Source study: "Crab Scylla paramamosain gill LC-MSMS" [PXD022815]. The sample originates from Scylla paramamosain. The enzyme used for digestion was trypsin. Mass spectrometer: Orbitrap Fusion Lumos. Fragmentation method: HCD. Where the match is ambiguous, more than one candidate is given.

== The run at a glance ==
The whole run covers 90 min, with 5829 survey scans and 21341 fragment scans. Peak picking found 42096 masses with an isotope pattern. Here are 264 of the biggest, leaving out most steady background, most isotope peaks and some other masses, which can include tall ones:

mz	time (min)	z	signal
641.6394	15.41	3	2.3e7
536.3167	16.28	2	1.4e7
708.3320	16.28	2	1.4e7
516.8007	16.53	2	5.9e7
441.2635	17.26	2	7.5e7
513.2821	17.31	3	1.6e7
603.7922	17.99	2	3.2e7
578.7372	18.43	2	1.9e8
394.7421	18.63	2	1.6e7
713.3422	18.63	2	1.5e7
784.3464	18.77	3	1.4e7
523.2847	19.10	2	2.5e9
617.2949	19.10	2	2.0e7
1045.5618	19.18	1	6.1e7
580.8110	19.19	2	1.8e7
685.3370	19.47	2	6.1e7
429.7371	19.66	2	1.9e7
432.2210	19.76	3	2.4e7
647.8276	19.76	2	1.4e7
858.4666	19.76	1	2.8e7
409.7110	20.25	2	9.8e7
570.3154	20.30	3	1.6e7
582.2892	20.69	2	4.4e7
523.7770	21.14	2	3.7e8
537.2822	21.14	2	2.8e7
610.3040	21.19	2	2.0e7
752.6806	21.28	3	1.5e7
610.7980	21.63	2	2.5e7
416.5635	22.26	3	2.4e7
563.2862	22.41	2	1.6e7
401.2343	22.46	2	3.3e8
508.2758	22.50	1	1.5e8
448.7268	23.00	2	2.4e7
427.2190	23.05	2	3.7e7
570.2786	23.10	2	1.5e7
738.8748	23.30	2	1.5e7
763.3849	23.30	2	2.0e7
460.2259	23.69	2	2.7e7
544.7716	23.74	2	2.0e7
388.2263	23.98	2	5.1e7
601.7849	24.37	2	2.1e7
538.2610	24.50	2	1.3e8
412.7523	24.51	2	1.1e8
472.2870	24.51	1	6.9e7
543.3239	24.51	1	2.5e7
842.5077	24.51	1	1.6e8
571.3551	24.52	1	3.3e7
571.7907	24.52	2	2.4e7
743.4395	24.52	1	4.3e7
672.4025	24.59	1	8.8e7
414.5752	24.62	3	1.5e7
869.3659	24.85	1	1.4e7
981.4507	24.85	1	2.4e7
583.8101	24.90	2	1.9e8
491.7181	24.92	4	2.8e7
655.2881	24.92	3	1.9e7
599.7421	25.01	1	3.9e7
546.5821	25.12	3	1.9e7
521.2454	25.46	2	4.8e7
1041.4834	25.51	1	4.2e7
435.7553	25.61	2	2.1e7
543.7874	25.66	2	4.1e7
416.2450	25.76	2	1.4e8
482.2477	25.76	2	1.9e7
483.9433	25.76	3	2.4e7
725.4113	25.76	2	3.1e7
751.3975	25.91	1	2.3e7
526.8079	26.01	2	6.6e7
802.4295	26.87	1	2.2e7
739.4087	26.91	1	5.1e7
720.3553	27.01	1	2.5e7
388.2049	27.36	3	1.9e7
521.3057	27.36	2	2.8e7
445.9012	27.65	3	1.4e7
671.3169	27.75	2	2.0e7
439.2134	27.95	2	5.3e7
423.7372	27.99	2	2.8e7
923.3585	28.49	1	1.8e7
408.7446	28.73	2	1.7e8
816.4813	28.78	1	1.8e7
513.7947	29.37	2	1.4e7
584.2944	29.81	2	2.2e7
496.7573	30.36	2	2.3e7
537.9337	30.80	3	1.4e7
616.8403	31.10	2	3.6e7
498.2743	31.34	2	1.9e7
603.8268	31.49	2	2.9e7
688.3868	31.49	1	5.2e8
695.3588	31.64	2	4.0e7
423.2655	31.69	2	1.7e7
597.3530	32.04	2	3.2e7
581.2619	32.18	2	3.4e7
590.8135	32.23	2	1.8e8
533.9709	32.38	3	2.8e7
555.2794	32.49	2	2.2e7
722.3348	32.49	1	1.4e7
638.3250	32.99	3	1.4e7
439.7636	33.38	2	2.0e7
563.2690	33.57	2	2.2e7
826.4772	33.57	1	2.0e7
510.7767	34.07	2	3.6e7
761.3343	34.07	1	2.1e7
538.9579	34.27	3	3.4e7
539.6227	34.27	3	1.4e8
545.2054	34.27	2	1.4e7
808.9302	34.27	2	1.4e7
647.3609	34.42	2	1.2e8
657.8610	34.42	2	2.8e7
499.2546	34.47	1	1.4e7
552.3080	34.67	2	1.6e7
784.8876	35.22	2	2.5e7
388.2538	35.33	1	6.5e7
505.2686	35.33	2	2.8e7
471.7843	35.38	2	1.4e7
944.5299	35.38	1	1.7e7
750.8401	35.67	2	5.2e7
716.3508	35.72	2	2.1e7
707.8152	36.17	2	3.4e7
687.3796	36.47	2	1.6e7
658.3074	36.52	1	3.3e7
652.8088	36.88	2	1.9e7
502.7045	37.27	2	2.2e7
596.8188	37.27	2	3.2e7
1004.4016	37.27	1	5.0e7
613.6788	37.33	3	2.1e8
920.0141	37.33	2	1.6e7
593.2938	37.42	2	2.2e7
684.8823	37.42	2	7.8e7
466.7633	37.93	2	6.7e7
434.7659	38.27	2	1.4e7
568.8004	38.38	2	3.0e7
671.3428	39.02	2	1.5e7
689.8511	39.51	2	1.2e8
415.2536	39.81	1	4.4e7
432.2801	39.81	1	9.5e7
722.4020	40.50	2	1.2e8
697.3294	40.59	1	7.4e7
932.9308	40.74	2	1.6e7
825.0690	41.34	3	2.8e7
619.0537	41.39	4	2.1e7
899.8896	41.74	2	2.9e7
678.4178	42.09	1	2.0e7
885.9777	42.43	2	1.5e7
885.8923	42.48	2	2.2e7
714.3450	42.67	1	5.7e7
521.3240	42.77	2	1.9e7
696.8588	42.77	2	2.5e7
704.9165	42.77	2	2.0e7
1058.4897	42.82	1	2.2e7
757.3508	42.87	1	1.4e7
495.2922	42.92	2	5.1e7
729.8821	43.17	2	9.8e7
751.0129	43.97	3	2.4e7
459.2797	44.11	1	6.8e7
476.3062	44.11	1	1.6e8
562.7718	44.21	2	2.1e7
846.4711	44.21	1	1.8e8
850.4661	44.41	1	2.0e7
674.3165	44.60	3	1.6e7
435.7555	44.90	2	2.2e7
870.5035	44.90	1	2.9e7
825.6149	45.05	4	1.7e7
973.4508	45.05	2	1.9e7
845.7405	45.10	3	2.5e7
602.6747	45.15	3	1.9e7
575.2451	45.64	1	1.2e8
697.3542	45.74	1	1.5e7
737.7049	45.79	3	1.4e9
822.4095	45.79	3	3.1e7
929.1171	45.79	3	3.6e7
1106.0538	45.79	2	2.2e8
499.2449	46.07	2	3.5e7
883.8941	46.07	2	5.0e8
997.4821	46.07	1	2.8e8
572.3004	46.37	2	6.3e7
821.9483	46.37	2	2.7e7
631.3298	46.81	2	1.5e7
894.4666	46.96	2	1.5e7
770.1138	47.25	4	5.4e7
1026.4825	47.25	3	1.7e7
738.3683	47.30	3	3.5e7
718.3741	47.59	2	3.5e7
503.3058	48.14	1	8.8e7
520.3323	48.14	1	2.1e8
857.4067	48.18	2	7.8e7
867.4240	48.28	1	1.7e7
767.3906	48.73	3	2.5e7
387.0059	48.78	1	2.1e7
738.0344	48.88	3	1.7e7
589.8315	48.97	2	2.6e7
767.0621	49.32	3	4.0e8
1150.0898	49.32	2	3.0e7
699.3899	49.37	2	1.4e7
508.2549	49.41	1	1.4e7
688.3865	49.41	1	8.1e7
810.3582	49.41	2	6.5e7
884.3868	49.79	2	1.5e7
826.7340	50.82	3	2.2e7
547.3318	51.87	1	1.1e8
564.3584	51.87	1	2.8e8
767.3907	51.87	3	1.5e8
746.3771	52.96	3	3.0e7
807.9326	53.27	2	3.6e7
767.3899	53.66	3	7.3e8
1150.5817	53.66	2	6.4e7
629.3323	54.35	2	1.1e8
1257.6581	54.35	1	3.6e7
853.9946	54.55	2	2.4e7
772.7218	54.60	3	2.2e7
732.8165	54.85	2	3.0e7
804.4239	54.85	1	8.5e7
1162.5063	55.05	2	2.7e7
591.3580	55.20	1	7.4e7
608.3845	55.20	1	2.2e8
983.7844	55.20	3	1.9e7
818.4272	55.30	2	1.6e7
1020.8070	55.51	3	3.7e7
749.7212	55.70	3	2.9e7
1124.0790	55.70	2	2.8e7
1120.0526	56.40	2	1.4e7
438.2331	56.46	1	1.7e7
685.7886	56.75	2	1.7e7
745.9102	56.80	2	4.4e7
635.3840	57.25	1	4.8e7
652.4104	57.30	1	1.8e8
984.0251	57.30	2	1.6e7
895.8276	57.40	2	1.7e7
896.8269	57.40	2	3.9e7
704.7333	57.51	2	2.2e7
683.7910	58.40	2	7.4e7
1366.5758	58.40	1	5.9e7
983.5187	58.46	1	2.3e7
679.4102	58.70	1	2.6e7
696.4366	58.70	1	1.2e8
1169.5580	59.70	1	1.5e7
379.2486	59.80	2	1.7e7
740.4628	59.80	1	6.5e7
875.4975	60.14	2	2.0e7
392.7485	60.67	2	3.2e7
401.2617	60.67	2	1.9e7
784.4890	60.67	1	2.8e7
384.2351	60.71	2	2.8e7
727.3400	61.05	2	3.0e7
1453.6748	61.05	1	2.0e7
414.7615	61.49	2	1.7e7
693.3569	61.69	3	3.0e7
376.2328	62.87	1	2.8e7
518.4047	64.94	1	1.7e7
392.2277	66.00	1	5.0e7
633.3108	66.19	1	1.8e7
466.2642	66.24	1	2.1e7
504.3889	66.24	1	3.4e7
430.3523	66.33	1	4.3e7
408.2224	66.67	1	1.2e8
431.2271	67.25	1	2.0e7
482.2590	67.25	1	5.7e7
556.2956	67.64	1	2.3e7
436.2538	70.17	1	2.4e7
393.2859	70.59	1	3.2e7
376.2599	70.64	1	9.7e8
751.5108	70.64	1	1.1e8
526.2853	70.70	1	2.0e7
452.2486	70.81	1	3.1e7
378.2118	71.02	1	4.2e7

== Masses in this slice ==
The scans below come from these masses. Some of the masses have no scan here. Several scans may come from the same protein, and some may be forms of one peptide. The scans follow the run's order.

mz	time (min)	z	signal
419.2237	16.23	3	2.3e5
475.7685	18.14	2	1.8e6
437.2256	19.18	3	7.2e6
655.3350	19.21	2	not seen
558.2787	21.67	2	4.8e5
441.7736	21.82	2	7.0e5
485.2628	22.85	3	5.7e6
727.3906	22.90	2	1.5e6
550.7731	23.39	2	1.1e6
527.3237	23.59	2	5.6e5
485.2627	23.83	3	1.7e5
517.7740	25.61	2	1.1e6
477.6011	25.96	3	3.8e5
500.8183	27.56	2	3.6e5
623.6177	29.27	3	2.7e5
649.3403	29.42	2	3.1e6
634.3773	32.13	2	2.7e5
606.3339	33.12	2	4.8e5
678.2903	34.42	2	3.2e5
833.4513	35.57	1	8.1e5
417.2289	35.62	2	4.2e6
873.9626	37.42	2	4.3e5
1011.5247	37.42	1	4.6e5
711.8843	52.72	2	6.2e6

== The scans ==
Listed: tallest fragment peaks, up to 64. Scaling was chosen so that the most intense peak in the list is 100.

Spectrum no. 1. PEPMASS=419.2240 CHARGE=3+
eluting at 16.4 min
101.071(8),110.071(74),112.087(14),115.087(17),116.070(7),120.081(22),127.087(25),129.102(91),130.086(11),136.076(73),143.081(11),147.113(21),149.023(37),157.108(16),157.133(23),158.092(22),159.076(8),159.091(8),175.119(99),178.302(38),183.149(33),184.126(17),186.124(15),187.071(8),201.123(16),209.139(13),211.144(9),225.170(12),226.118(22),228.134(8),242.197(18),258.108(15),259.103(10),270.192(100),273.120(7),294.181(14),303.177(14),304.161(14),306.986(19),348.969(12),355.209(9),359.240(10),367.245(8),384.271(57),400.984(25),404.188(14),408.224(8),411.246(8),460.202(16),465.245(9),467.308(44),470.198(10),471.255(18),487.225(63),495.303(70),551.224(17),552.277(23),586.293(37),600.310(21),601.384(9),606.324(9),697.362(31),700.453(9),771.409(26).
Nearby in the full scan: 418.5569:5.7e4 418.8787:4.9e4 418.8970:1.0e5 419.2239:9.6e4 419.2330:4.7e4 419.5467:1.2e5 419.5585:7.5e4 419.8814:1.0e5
Putative peptide: RLPQPIM(+15.99)NDR (99%)
Protein: Cytochrome b-c1 complex subunit 7 (O3P69_011198, A0AAW0SWE5)
Matched peaks:
  101.071 imm. Q
  112.087 imm. R-17
  127.087 b2-17^2+
  157.108 y1-18
  158.092 y1-17
  175.119 y1
  184.126 b3^2+
  242.197 a2
  270.192 b2
  273.120 y2-17
  367.245 b3
  404.188 y3
  467.308 a4
  487.225 y4-64
  495.303 b4
  551.224 y4
  600.310 y5-64
  697.362 y6-64

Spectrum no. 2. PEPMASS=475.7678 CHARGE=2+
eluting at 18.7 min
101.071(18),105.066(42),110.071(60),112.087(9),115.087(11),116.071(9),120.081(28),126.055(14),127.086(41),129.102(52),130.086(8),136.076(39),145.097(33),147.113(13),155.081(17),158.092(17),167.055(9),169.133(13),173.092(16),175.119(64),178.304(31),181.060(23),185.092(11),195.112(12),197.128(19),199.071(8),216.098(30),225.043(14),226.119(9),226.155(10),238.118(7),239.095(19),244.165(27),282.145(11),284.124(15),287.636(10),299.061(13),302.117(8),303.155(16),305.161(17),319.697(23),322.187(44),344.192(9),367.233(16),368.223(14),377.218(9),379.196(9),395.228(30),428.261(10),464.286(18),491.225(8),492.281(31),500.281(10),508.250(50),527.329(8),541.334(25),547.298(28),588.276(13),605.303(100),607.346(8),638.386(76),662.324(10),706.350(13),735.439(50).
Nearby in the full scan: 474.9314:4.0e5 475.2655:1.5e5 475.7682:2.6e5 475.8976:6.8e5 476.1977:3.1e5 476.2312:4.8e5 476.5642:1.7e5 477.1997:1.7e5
Putative peptide: SQPPPSLPK (90%)
Protein: NADH dehydrogenase [ubiquinone] 1 alpha subcomplex subunit 7 (O3P69_009498, A0AAW0SXW0)
Matched peaks:
  101.071 imm. Q
  129.102 y1-18
  130.086 y1-17
  147.113 y1
  199.071 b2-17
  216.098 b2
  226.155 y2-18
  244.165 y2
  319.697 y6^2+
  368.223 y7^2+
  541.334 y5
  638.386 y6
  735.439 y7

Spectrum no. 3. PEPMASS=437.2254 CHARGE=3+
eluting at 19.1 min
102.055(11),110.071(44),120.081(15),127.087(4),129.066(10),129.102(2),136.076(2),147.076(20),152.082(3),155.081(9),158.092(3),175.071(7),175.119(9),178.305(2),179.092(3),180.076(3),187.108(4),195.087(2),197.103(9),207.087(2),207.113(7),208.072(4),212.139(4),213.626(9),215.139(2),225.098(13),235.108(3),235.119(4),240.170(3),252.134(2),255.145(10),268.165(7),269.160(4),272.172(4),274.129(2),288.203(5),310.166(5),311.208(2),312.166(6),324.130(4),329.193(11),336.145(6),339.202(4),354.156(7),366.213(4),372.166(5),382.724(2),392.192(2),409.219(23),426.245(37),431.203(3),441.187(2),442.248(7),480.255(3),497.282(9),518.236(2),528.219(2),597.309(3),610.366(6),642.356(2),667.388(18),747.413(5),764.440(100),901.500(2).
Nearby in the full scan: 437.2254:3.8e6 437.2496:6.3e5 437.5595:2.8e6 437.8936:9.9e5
Putative peptide: SSFSHPGLAPGPR (99%)
Protein: Uncharacterized protein (O3P69_009409, A0AAW0SVB2)
Matched peaks:
  110.071 imm. H
  120.081 imm. F
  127.087 internal-PG-28
  147.076 a2
  155.081 internal-PG
  158.092 y1-17
  175.071 b2
  175.119 y1
  197.103 internal-SH-28
  207.087 internal-SH-18
  207.113 internal-SF-28
  213.626 y4^2+
  225.098 internal-SH
  235.108 internal-SF
  235.119 internal-HP
  252.134 internal-PGP
  255.145 y2-17
  268.165 internal-PGL
  272.172 y2
  312.166 y3-17
  329.193 y3
  339.202 internal-PGLA
  354.156 internal-FSH-18
  372.166 internal-FSH
  382.724 y8^2+
  409.219 y4-17
  426.245 y4
  480.255 y5-17
  497.282 y5
  528.219 b5-18
  610.366 y6
  667.388 y7
  747.413 y8-17
  764.440 y8
  901.500 y9

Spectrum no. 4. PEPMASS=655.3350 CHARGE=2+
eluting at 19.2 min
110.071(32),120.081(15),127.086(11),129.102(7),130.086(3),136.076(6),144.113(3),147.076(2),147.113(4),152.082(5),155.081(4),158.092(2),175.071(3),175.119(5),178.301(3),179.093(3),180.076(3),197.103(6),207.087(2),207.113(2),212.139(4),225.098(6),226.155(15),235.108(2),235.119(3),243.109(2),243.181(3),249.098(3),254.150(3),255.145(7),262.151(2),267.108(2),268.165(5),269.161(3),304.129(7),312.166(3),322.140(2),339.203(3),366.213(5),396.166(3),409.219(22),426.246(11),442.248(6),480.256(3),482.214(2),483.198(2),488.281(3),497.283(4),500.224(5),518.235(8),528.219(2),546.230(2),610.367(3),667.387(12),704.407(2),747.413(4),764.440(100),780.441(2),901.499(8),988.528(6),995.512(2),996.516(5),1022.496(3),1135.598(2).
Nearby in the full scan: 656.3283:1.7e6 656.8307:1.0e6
The same neutral mass as scan 3, in a different charge state and at about the same time. The peaks in common include scan 3's b2, y1, y4, y5, y6, y7, y8 and y9.
Putative peptide: SSFSHPGLAPGPR (99%)
Protein: Uncharacterized protein (O3P69_009409, A0AAW0SVB2)
Matched peaks:
  110.071 imm. H
  120.081 imm. F
  127.086 internal-PG-28
  147.076 a2
  155.081 internal-PG
  158.092 y1-17
  175.071 b2
  175.119 y1
  197.103 internal-SH-28
  207.087 internal-SH-18
  207.113 internal-SF-28
  225.098 internal-SH
  235.108 internal-SF
  235.119 internal-HP
  255.145 y2-17
  268.165 internal-PGL
  304.129 b3-18
  312.166 y3-17
  322.140 b3
  339.203 internal-PGLA
  409.219 y4-17
  426.246 y4
  480.256 y5-17
  497.283 y5
  518.235 a5
  528.219 b5-18
  546.230 b5
  610.367 y6
  667.387 y7
  747.413 y8-17
  764.440 y8
  901.499 y9
  988.528 y10
  1135.598 y11

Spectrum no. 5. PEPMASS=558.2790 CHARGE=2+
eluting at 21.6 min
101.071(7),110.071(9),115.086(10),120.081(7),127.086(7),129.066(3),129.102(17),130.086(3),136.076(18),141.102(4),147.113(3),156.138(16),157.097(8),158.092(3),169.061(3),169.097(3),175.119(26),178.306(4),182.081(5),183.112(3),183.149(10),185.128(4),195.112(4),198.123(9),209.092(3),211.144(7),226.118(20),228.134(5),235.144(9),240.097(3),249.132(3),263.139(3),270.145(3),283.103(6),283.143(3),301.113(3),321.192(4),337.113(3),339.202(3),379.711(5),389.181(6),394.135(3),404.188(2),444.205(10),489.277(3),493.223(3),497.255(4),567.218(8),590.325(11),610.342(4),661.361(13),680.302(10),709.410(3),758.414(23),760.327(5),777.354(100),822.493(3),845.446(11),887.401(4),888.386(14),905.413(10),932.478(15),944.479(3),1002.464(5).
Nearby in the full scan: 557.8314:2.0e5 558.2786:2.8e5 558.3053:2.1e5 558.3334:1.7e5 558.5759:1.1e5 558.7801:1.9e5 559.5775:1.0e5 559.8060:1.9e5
Putative peptide: LPQPIM(+31.99)NDR (90%)
Protein: Cytochrome b-c1 complex subunit 7 (O3P69_011198, A0AAW0SWE5)
Matched peaks:
  101.071 imm. Q
  158.092 y1-17
  175.119 y1
  183.149 a2
  198.123 internal-PQ-28
  211.144 b2
  226.118 internal-PQ
  321.192 b3-18
  339.202 b3
  389.181 y6^2+
  404.188 y3
  444.205 y7-18^2+
  493.223 y8-17^2+
  567.218 y4
  680.302 y5
  760.327 y6-17
  777.354 y6
  887.401 y7-18
  888.386 y7-17
  905.413 y7
  1002.464 y8

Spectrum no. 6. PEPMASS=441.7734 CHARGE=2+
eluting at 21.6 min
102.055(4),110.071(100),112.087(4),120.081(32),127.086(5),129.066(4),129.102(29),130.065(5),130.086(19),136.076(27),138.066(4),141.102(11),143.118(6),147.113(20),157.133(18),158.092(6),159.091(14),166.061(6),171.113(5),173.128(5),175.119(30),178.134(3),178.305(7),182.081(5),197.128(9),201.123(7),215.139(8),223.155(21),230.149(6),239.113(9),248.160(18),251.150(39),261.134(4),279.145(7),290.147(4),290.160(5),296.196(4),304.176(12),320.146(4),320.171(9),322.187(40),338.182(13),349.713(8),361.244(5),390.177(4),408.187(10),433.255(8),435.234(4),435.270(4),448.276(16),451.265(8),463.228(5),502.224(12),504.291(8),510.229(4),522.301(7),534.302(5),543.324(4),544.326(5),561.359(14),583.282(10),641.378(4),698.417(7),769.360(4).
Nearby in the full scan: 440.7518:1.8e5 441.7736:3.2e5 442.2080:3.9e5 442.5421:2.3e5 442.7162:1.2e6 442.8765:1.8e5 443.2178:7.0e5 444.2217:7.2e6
Putative peptide: ALHLSLTK (99%)
Protein: Cytochrome b-c1 complex subunit 7 (O3P69_011198, A0AAW0SWE5)
Matched peaks:
  110.071 imm. H
  129.102 y1-18
  130.086 y1-17
  147.113 y1
  157.133 a2
  173.128 internal-LS-28
  197.128 internal-LT-18
  201.123 internal-LS
  215.139 internal-LT
  223.155 internal-LH-28
  230.149 y2-18
  248.160 y2
  251.150 internal-LH
  304.176 b3-18
  320.171 internal-HLS-18
  322.187 b3
  338.182 internal-HLS
  349.713 y6^2+
  361.244 y3
  433.255 prec-17^2+
  435.270 b4
  448.276 y4
  451.265 internal-LHLS
  504.291 b5-18
  522.301 b5
  561.359 y5
  698.417 y6

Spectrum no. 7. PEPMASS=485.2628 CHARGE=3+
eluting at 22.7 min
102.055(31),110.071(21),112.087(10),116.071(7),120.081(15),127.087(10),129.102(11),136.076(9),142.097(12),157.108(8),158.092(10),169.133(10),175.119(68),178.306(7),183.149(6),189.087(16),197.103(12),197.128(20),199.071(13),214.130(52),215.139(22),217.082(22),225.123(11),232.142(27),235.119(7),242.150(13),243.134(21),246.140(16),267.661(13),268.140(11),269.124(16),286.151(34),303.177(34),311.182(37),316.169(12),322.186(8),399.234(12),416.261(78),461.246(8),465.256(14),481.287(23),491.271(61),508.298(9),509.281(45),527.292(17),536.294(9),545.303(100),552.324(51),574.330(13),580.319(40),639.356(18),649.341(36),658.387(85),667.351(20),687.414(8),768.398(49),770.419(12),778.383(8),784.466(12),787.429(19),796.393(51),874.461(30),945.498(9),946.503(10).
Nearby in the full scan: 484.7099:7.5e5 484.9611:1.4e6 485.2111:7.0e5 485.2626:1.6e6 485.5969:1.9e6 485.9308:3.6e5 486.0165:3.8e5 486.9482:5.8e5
Putative peptide: RGPPTASELELQR (99%)
Protein: Uncharacterized protein (O3P69_009409, A0AAW0SVB2)
Matched peaks:
  102.055 imm. E
  112.087 imm. R-17
  157.108 y1-18
  158.092 y1-17
  175.119 y1
  189.087 internal-SE-28
  197.103 b2-17
  199.071 internal-SE-18
  214.130 b2
  215.139 internal-EL-28
  217.082 internal-SE
  225.123 internal-EL-18
  242.150 internal-LQ
  243.134 internal-EL
  246.140 b5-18^2+
  286.151 y2-17
  303.177 y2
  311.182 b3
  399.234 y3-17
  416.261 y3
  481.287 a5
  491.271 b5-18
  509.281 b5
  527.292 y4-18
  545.303 y4
  552.324 a6
  580.319 b6
  639.356 a7
  649.341 y12^2+
  658.387 y5
  667.351 b7
  768.398 a8
  778.383 b8-18
  787.429 y6
  796.393 b8
  874.461 y7
  945.498 y8
  946.503 y8 isotope

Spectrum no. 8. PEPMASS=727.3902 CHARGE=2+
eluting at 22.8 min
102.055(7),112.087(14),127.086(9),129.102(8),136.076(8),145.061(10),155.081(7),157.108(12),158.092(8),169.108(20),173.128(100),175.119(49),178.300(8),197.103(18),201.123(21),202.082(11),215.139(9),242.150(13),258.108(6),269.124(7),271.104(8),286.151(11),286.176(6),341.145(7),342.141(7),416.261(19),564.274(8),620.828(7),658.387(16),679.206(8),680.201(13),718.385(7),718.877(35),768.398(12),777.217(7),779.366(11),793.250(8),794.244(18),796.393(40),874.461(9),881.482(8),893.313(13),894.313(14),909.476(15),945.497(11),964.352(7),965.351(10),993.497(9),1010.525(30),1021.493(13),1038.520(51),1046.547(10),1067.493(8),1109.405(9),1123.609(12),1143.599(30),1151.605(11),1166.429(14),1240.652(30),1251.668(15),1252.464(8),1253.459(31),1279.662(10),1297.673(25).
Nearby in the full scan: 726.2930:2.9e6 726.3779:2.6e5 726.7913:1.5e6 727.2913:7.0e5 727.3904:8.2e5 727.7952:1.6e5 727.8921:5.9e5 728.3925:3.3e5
The same neutral mass as scan 7, in a different charge state and at about the same time. Shared peaks include scan 7's b8, y1, y3, y5, y7 and y8.
Putative peptide: RGPPTASELELQR (99%)
Protein: Uncharacterized protein (O3P69_009409, A0AAW0SVB2)
Matched peaks:
  102.055 imm. E
  112.087 imm. R-17
  127.086 internal-GP-28
  155.081 internal-GP
  157.108 y1-18
  158.092 y1-17
  175.119 y1
  197.103 b2-17
  242.150 internal-LQ
  286.151 y2-17
  416.261 y3
  620.828 y11^2+
  658.387 y5
  718.385 prec-18^2+
  718.877 prec-17^2+
  768.398 a8
  779.366 b8-17
  796.393 b8
  874.461 y7
  881.482 a9
  909.476 b9
  945.497 y8
  1010.525 a10
  1021.493 b10-17
  1038.520 b10
  1046.547 y9
  1123.609 a11
  1143.599 y10
  1151.605 b11
  1240.652 y11
  1251.668 a12
  1279.662 b12
  1297.673 y12

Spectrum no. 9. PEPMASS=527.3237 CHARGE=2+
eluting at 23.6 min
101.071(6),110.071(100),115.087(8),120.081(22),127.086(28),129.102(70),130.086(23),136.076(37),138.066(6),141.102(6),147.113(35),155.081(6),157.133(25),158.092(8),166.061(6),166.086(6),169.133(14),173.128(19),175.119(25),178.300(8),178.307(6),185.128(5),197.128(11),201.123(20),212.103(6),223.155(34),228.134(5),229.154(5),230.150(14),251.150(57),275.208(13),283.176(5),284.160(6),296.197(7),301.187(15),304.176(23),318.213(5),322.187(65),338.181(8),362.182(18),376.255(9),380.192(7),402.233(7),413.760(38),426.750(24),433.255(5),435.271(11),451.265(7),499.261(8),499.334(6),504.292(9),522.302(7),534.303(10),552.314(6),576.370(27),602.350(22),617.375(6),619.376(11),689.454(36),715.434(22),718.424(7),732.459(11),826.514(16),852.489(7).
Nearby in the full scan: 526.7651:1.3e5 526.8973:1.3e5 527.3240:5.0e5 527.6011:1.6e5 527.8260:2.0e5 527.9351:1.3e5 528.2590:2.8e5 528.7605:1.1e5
Against scan 6, the neutral mass is about 171.10 Da heavier. Recurring here: that scan's b3, b4, b5 and y1. Moved by the same mass: that scan's y4 to 619.376 (y5 here), y5 to 732.459 (y6 here).
Putative peptide: ALHLSLTK(+43.01)K (90%)
Protein: Cytochrome b-c1 complex subunit 7 (O3P69_011198, A0AAW0SWE5)
Matched peaks:
  110.071 imm. H
  129.102 y1-18
  130.086 y1-17
  147.113 y1
  157.133 a2
  185.128 b2
  301.187 y2-17
  304.176 b3-18
  318.213 y2
  322.187 b3
  338.181 internal-HLS
  402.233 y3-17
  426.750 y7-17^2+
  435.271 b4
  451.265 internal-LHLS
  504.292 b5-18
  522.302 b5
  602.350 y5-17
  617.375 b6-18
  619.376 y5
  715.434 y6-17
  718.424 b7-18
  732.459 y6
  852.489 y7-17

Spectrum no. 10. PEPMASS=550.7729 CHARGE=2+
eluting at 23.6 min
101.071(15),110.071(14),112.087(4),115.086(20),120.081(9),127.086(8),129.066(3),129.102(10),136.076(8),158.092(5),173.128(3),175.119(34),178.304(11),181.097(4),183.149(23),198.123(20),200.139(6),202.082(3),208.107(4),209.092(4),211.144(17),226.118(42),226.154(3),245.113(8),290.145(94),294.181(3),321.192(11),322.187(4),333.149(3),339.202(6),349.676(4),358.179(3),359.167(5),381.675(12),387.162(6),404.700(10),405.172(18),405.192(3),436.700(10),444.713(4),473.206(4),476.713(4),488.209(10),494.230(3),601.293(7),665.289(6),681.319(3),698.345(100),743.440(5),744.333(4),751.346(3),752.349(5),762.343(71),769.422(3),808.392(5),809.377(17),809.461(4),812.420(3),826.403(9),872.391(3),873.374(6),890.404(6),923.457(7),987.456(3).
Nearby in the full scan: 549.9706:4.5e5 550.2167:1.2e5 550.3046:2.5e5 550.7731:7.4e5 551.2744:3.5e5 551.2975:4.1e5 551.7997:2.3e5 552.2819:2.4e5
Relative to scan 5, the neutral mass is about 15.01 Da lighter. The peaks in common include scan 5's b2, b3 and y1. Shifted by that mass, divided by the ion's charge: that scan's y5 to 665.289, y6 to 762.343, y6^2+ to 381.675, y7 to 890.404, y8 to 987.456.
Putative peptide: LPQPIM(+15.99)N(+0.98)DR (99%)
Protein: Cytochrome b-c1 complex subunit 7 (O3P69_011198, A0AAW0SWE5)
Matched peaks:
  101.071 imm. Q
  112.087 imm. R-17
  158.092 y1-17
  175.119 y1
  183.149 a2
  198.123 internal-PQ-28
  211.144 b2
  226.118 internal-PQ
  290.145 y2
  321.192 b3-18
  333.149 y5^2+
  339.202 b3
  349.676 y6-64^2+
  358.179 internal-PIM(+15.99)
  381.675 y6^2+
  387.162 y3-18
  405.172 y3
  436.700 y7-18^2+
  473.206 internal-PIM(+15.99)N(+0.98)
  488.209 y4-64
  494.230 y8^2+
  601.293 y5-64
  665.289 y5
  698.345 y6-64
  744.333 y6-18
  762.343 y6
  826.403 y7-64
  872.391 y7-18
  873.374 y7-17
  890.404 y7
  923.457 y8-64
  987.456 y8

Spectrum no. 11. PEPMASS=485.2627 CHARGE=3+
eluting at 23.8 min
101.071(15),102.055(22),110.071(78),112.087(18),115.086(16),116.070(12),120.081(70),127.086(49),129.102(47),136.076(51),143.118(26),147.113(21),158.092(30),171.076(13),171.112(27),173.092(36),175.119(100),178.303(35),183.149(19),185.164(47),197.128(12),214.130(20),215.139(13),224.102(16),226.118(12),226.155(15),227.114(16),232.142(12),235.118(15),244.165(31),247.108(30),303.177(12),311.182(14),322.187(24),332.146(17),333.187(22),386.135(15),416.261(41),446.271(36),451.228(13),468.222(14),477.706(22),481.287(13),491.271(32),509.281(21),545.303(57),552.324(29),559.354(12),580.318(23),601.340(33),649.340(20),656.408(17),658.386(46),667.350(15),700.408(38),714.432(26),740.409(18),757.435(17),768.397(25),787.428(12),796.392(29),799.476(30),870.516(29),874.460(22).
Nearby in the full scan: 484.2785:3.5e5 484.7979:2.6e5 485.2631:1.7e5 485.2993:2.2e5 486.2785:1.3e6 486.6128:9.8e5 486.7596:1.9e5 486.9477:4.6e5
The same precursor as scan 7. Recurring here: scan 7's y1, y2, y3, y4, y5, y6, y7 and y12^2+.
Putative peptide: RGPPTASELELQR (99%)
Protein: Uncharacterized protein (O3P69_009409, A0AAW0SVB2)
Matched peaks:
  101.071 imm. Q
  102.055 imm. E
  112.087 imm. R-17
  158.092 y1-17
  175.119 y1
  214.130 b2
  303.177 y2
  311.182 b3
  416.261 y3
  481.287 a5
  491.271 b5-18
  509.281 b5
  545.303 y4
  552.324 a6
  580.318 b6
  649.340 y12^2+
  658.386 y5
  667.350 b7
  768.397 a8
  787.428 y6
  796.392 b8
  874.460 y7

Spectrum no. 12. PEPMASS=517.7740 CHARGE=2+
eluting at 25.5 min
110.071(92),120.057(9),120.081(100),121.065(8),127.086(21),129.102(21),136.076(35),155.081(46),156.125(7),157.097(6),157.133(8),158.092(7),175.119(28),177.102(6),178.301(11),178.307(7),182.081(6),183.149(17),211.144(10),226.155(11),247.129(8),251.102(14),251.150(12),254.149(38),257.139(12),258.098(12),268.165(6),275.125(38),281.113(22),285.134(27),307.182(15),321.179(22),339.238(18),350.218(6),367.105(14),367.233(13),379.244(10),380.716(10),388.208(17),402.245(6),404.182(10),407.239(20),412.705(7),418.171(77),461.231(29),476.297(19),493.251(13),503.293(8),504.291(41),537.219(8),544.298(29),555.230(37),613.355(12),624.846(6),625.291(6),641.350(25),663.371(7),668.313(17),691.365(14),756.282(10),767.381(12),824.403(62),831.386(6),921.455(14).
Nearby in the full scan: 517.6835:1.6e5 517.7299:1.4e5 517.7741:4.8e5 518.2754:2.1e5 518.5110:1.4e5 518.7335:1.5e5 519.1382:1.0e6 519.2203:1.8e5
Putative peptide: LPGVIHHFD (99%)
Protein: NADH dehydrogenase [ubiquinone] 1 alpha subcomplex subunit 7 (O3P69_009498, A0AAW0SXW0)
Matched peaks:
  110.071 imm. H
  120.081 imm. F
  127.086 internal-PG-28
  129.102 internal-GV-28
  155.081 internal-PG
  157.097 internal-GV
  183.149 a2
  211.144 b2
  247.129 internal-HH-28
  251.150 internal-IH
  254.149 internal-PGV
  257.139 internal-HF-28
  268.165 b3
  275.125 internal-HH
  281.113 y2
  285.134 internal-HF
  339.238 a4
  350.218 internal-VIH
  367.233 b4
  388.208 internal-IHH
  407.239 internal-GVIH
  412.705 y7^2+
  418.171 y3
  461.231 y8^2+
  504.291 internal-PGVIH
  537.219 y4-18
  555.230 y4
  641.350 internal-PGVIHH
  668.313 y5
  767.381 y6
  824.403 y7
  921.455 y8

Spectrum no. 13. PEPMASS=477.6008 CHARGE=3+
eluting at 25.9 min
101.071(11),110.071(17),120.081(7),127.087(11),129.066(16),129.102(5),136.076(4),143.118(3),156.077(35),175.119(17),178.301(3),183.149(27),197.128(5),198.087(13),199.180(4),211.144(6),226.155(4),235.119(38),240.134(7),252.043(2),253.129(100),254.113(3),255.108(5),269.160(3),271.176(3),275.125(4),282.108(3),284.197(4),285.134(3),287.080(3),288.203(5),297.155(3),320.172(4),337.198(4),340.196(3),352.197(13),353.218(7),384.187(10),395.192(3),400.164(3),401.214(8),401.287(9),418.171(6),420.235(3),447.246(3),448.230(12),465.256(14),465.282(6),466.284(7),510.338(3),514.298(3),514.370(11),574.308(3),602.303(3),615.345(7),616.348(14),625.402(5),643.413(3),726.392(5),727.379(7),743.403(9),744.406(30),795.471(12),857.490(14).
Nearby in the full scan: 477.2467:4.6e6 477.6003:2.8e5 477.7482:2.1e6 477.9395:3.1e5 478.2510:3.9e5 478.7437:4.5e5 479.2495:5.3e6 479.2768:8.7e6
Putative peptide: unassigned

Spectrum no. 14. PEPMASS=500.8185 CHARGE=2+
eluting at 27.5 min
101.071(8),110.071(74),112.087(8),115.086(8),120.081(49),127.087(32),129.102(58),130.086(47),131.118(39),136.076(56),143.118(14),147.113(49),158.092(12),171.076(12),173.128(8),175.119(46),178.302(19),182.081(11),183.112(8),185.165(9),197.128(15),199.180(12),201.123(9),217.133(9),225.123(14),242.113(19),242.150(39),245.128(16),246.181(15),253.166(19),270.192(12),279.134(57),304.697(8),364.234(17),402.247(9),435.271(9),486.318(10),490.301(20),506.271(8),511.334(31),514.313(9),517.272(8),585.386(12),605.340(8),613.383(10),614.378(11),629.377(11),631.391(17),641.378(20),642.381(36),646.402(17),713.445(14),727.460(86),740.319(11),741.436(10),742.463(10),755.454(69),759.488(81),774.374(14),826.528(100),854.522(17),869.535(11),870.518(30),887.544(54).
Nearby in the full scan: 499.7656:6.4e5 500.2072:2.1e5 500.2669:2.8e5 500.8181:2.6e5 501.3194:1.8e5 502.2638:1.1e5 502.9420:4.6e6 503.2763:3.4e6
Putative peptide: LQLRPFVK (99%)
Protein: Uncharacterized protein (O3P69_009409, A0AAW0SVB2)
Matched peaks:
  101.071 imm. Q
  112.087 imm. R-17
  120.081 imm. F
  129.102 y1-18
  130.086 y1-17
  147.113 y1
  225.123 b2-17
  242.150 b2
  246.181 y2
  304.697 b5^2+
  490.301 y4
  511.334 b4
  514.313 internal-LRPF
  629.377 y5-17
  646.402 y5
  727.460 a6
  742.463 y6-17
  755.454 b6
  759.488 y6
  826.528 a7
  854.522 b7
  870.518 y7-17
  887.544 y7

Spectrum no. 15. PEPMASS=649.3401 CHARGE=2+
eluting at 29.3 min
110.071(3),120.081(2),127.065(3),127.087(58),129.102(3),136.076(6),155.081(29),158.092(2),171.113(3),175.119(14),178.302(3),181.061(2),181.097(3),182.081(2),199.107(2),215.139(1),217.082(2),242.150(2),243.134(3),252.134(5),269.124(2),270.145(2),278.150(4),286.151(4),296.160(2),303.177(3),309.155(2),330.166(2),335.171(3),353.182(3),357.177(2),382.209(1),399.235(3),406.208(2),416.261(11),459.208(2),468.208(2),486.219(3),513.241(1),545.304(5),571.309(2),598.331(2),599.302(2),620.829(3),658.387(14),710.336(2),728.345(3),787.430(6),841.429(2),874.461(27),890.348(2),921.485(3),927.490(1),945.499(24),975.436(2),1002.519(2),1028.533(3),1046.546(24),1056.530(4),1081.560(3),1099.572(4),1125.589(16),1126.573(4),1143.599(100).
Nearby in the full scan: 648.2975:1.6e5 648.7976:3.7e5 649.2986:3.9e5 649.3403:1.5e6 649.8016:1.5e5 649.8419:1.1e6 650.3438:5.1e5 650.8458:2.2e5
Relative to scan 8, this peptide measures about 156.10 Da lighter. The peaks in common include scan 8's y1, y3, y5, y7, y8, y9, y10 and y11^2+.
Putative peptide: GPPTASELELQR (99%)
Protein: Uncharacterized protein (O3P69_009409, A0AAW0SVB2)
Matched peaks:
  127.087 a2
  155.081 b2
  158.092 y1-17
  171.113 internal-PT-28
  175.119 y1
  181.097 internal-PT-18
  199.107 internal-PT
  215.139 internal-EL-28
  217.082 internal-SE
  242.150 internal-LQ
  243.134 internal-EL
  252.134 b3
  270.145 internal-PTA
  278.150 internal-PPT-18
  286.151 y2-17
  296.160 internal-PPT
  303.177 y2
  330.166 internal-SEL
  335.171 b4-18
  353.182 b4
  357.177 internal-PTAS
  399.235 y3-17
  406.208 b5-18
  416.261 y3
  459.208 internal-SELE
  486.219 internal-PTASE
  545.304 y4
  599.302 internal-PTASEL
  620.829 y11^2+
  658.387 y5
  787.430 y6
  874.461 y7
  927.490 y8-18
  945.499 y8
  1028.533 y9-18
  1046.546 y9
  1125.589 y10-18
  1126.573 y10-17
  1143.599 y10

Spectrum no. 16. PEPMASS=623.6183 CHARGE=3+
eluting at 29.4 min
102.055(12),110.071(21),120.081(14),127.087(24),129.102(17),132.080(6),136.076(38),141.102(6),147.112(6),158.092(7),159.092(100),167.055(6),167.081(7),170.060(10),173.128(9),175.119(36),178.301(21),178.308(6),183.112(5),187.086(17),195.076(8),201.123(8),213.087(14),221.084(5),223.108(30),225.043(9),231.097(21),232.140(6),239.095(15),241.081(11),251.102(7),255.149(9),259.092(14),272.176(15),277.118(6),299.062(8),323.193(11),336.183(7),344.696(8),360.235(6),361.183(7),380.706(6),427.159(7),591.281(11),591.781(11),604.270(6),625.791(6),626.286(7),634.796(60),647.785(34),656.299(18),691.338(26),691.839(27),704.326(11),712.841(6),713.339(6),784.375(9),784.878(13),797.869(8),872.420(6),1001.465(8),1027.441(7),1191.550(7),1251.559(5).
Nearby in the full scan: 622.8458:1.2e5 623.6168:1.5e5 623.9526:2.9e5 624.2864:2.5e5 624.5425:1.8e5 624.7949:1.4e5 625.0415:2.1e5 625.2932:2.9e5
Putative peptide: not identified

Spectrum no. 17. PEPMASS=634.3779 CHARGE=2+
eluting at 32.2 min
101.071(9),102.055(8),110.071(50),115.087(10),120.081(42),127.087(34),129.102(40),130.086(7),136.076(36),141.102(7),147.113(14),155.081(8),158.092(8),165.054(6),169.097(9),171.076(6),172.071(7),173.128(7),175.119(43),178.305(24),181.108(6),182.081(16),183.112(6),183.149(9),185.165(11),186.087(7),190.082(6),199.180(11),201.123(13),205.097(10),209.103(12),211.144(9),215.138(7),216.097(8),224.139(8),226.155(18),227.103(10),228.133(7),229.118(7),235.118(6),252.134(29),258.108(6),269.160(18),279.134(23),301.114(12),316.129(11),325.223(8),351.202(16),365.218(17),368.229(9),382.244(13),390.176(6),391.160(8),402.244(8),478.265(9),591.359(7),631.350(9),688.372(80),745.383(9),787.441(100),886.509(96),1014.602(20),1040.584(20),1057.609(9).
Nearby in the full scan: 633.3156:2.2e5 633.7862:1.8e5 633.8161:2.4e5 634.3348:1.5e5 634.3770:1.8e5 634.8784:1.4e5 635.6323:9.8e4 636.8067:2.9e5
Putative peptide: LPK(+43.01)VVGGQSLAR (90%)
Protein: Delta(3,5)-Delta(2,4)-dienoyl-CoA isomerase, mitochondrial (O3P69_019422, A0AAW0SZT9)
Matched peaks:
  101.071 imm. Q
  158.092 y1-17
  175.119 y1
  183.149 a2
  211.144 b2
  365.218 b3-17
  368.229 internal-PK(+43.01)V
  382.244 b3
  631.350 y6
  688.372 y7
  787.441 y8
  886.509 y9
  1040.584 y10-17
  1057.609 y10

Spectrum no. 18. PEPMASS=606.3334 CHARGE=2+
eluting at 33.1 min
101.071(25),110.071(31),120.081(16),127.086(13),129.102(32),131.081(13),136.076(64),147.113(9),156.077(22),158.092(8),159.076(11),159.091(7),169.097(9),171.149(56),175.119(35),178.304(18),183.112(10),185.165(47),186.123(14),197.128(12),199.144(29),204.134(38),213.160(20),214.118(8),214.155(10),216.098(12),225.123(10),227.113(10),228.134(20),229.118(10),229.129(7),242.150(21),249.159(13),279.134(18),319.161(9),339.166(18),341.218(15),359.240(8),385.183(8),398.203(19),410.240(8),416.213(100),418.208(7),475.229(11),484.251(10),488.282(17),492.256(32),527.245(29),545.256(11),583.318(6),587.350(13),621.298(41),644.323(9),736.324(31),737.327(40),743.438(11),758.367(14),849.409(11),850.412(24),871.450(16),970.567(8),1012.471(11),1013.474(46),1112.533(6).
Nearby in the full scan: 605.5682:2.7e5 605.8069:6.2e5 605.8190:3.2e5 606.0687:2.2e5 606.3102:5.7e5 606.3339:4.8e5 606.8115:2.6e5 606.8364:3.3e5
Putative peptide: VLQLNVEPDGK (99%)
Protein: Peroxiredoxin-5 (O3P69_003821, A0A223AK99)
Matched peaks:
  101.071 imm. Q
  129.102 y1-18
  147.113 y1
  185.165 a2
  186.123 y2-18
  204.134 y2
  213.160 b2
  319.161 y3
  341.218 b3
  398.203 y4-18
  416.213 y4
  527.245 y5-18
  545.256 y5
  644.323 y6
  758.367 y7
  871.450 y8

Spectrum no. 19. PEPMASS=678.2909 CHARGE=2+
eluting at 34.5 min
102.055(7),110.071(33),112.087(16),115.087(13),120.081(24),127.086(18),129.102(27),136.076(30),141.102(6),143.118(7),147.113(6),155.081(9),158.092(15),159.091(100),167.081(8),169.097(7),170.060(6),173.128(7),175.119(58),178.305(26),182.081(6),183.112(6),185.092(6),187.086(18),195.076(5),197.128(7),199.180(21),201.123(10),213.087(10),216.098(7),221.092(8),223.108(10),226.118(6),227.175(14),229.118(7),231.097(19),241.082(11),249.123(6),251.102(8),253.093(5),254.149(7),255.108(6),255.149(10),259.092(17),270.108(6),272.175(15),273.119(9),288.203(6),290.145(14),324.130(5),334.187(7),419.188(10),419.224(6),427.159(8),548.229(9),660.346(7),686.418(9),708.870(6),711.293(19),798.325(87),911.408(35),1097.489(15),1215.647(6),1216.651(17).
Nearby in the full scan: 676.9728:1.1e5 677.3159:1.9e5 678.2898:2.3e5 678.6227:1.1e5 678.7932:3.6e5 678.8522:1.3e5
Putative peptide: EEWISYEEDR (99%)
Protein: Cytochrome b-c1 complex subunit 7 (O3P69_011198, A0AAW0SWE5)
Matched peaks:
  102.055 a1
  112.087 imm. R-17
  136.076 imm. Y
  158.092 y1-17
  159.091 imm. W
  173.128 internal-IS-28
  175.119 y1
  183.112 internal-IS-18
  201.123 internal-IS
  223.108 internal-SY-28
  231.097 a2
  241.082 b2-18
  251.102 internal-SY
  259.092 b2
  273.119 y2-17
  290.145 y2
  419.188 y3
  427.159 b3-18
  548.229 y4
  711.293 y5
  798.325 y6
  911.408 y7
  1097.489 y8

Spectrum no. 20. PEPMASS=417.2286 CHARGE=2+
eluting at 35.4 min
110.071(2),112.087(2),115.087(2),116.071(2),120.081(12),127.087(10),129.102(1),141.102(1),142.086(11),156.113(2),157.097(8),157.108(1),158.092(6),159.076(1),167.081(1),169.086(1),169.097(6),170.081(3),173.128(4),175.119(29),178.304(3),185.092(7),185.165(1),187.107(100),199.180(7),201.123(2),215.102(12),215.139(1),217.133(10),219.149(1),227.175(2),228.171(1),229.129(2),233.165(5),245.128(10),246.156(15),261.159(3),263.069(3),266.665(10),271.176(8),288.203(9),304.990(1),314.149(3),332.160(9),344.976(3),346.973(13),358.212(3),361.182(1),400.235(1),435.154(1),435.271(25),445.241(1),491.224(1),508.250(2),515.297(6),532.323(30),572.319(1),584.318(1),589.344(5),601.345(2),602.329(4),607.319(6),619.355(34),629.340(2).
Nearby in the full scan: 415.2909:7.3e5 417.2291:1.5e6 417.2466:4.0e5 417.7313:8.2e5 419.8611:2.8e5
Putative peptide: DVSPFLR (90%)
Protein: NADH dehydrogenase [ubiquinone] 1 alpha subcomplex subunit 7 (O3P69_009498, A0AAW0SXW0)
Matched peaks:
  112.087 imm. R-17
  120.081 imm. F
  157.097 internal-SP-28
  157.108 y1-18
  158.092 y1-17
  167.081 internal-SP-18
  175.119 y1
  185.092 internal-SP
  187.107 a2
  215.102 b2
  217.133 internal-PF-28
  233.165 internal-FL-28
  245.128 internal-PF
  261.159 internal-FL
  266.665 y4^2+
  271.176 y2-17
  288.203 y2
  314.149 internal-SPF-18
  332.160 internal-SPF
  358.212 internal-PFL
  435.271 y3
  445.241 internal-SPFL
  515.297 y4-17
  532.323 y4
  601.345 y5-18
  602.329 y5-17
  619.355 y5

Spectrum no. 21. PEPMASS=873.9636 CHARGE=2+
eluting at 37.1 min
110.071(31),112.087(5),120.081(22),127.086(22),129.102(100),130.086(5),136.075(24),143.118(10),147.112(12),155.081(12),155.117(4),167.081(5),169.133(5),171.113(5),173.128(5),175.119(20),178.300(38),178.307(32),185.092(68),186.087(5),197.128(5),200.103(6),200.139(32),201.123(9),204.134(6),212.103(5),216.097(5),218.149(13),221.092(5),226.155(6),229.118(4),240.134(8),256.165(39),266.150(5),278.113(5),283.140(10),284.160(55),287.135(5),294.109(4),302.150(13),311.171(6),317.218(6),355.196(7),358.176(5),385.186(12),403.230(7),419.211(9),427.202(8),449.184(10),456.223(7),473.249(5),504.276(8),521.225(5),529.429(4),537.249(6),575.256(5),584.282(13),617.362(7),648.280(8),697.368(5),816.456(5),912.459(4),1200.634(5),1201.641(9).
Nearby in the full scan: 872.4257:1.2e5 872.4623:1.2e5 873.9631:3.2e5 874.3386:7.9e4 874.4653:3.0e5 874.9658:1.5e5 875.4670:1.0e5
Putative peptide: (+42.01)-AAVAKPGFM(+15.99)AQLTNAAK (95%)
Protein: Cytochrome b-c1 complex subunit 7 (O3P69_011198, A0AAW0SWE5)
Matched peaks:
  120.081 imm. F
  129.102 y1-18
  130.086 y1-17
  147.112 y1
  167.081 b2-18
  185.092 b2
  200.139 y2-18
  201.123 y2-17
  218.149 y2
  256.165 a3
  266.150 b3-18
  284.160 b3
  287.135 internal-TNA
  302.150 internal-PGF
  355.196 b4
  403.230 y4
  449.184 internal-PGFM(+15.99)
  504.276 y5
  617.362 y6
  648.280 internal-PGFM(+15.99)AQ
  816.456 y8
  1200.634 y12-64

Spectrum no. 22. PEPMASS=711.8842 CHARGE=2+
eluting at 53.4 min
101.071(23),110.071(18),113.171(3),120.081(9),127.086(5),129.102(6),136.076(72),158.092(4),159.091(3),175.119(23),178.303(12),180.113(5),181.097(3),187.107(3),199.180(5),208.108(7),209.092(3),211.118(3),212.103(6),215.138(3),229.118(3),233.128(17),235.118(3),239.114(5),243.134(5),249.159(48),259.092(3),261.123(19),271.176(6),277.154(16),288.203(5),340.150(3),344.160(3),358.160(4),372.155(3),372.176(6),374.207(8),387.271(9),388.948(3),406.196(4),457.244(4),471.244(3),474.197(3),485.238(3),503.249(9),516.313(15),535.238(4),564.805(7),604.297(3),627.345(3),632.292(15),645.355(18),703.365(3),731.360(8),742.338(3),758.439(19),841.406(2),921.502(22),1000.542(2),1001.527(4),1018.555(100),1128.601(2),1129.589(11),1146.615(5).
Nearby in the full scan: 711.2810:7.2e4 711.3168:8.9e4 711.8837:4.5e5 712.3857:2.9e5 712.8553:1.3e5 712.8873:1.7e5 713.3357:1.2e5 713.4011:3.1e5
Putative peptide: YLQPYLEEVIR (99%)
Protein: Cytochrome b-c1 complex subunit 7 (O3P69_011198, A0AAW0SWE5)
Matched peaks:
  101.071 imm. Q
  136.076 imm. Y
  158.092 y1-17
  175.119 y1
  215.138 internal-LE-28
  229.118 internal-EV
  233.128 internal-PY-28
  243.134 internal-LE
  249.159 a2
  259.092 internal-EE
  261.123 internal-PY
  271.176 y2-17
  277.154 b2
  288.203 y2
  340.150 internal-EEV-18
  358.160 internal-EEV
  372.176 internal-LEE
  374.207 internal-PYL
  387.271 y3
  406.196 internal-YLE
  471.244 internal-LEEV
  485.238 b4-17
  503.249 internal-PYLE
  516.313 y4
  535.238 internal-YLEE
  564.805 y9-18^2+
  627.345 y5-18
  632.292 internal-PYLEE
  645.355 y5
  703.365 prec-17^2+
  731.360 internal-PYLEEV
  758.439 y6
  921.502 y7
  1000.542 y8-18
  1001.527 y8-17
  1018.555 y8
  1128.601 y9-18
  1129.589 y9-17
  1146.615 y9

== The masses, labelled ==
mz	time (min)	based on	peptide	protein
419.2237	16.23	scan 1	RLPQPIM(+15.99)NDR	Cytochrome b-c1 complex subunit 7 (A0AAW0SWE5)
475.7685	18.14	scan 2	SQPPPSLPK	NADH dehydrogenase [ubiquinone] 1 alpha subcomplex subunit 7 (A0AAW0SXW0)
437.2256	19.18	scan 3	SSFSHPGLAPGPR	Uncharacterized protein (A0AAW0SVB2)
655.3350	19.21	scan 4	SSFSHPGLAPGPR	Uncharacterized protein (A0AAW0SVB2)
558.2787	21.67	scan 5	LPQPIM(+31.99)NDR	Cytochrome b-c1 complex subunit 7 (A0AAW0SWE5)
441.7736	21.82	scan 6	ALHLSLTK	Cytochrome b-c1 complex subunit 7 (A0AAW0SWE5)
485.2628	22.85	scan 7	RGPPTASELELQR	Uncharacterized protein (A0AAW0SVB2)
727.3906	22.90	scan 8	RGPPTASELELQR	Uncharacterized protein (A0AAW0SVB2)
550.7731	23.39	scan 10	LPQPIM(+15.99)N(+0.98)DR	Cytochrome b-c1 complex subunit 7 (A0AAW0SWE5)
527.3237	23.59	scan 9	ALHLSLTK(+43.01)K	Cytochrome b-c1 complex subunit 7 (A0AAW0SWE5)
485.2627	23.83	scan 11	RGPPTASELELQR	Uncharacterized protein (A0AAW0SVB2)
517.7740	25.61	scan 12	LPGVIHHFD	NADH dehydrogenase [ubiquinone] 1 alpha subcomplex subunit 7 (A0AAW0SXW0)
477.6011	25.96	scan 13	no label	-
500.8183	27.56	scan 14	LQLRPFVK	Uncharacterized protein (A0AAW0SVB2)
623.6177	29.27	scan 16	no label	-
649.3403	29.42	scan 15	GPPTASELELQR	Uncharacterized protein (A0AAW0SVB2)
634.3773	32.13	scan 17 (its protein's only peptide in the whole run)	LPK(+43.01)VVGGQSLAR	Delta(3,5)-Delta(2,4)-dienoyl-CoA isomerase, mitochondrial (A0AAW0SZT9) (rests on one peptide)
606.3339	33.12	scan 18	VLQLNVEPDGK	Peroxiredoxin-5 (A0A223AK99)
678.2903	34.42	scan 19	EEWISYEEDR	Cytochrome b-c1 complex subunit 7 (A0AAW0SWE5)
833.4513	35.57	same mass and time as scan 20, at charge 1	DVSPFLR	NADH dehydrogenase [ubiquinone] 1 alpha subcomplex subunit 7 (A0AAW0SXW0)
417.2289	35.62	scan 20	DVSPFLR	NADH dehydrogenase [ubiquinone] 1 alpha subcomplex subunit 7 (A0AAW0SXW0)
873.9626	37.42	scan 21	(+42.01)-AAVAKPGFM(+15.99)AQLTNAAK	Cytochrome b-c1 complex subunit 7 (A0AAW0SWE5)
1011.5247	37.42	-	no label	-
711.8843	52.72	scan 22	YLQPYLEEVIR	Cytochrome b-c1 complex subunit 7 (A0AAW0SWE5)

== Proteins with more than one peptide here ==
- Scans 1, 5, 6, 9, 10, 19, 21 and 22: 7 peptides of Cytochrome b-c1 complex subunit 7 (O3P69_011198, A0AAW0SWE5). These scans cover residues 2-18, 50-59, 66-74, 79-88 and 93-103 of its 114 residues.
- Scans 2, 12 and 20: 3 peptides of NADH dehydrogenase [ubiquinone] 1 alpha subcomplex subunit 7 (O3P69_009498, A0AAW0SXW0). These scans cover residues 5-11, 36-44 and 101-109 of its 109 residues.
- Scans 3, 4, 7, 8, 11, 14 and 15: 4 peptides of Uncharacterized protein (O3P69_009409, A0AAW0SVB2). These scans cover residues 29-49 and 138-150 of its 160 residues.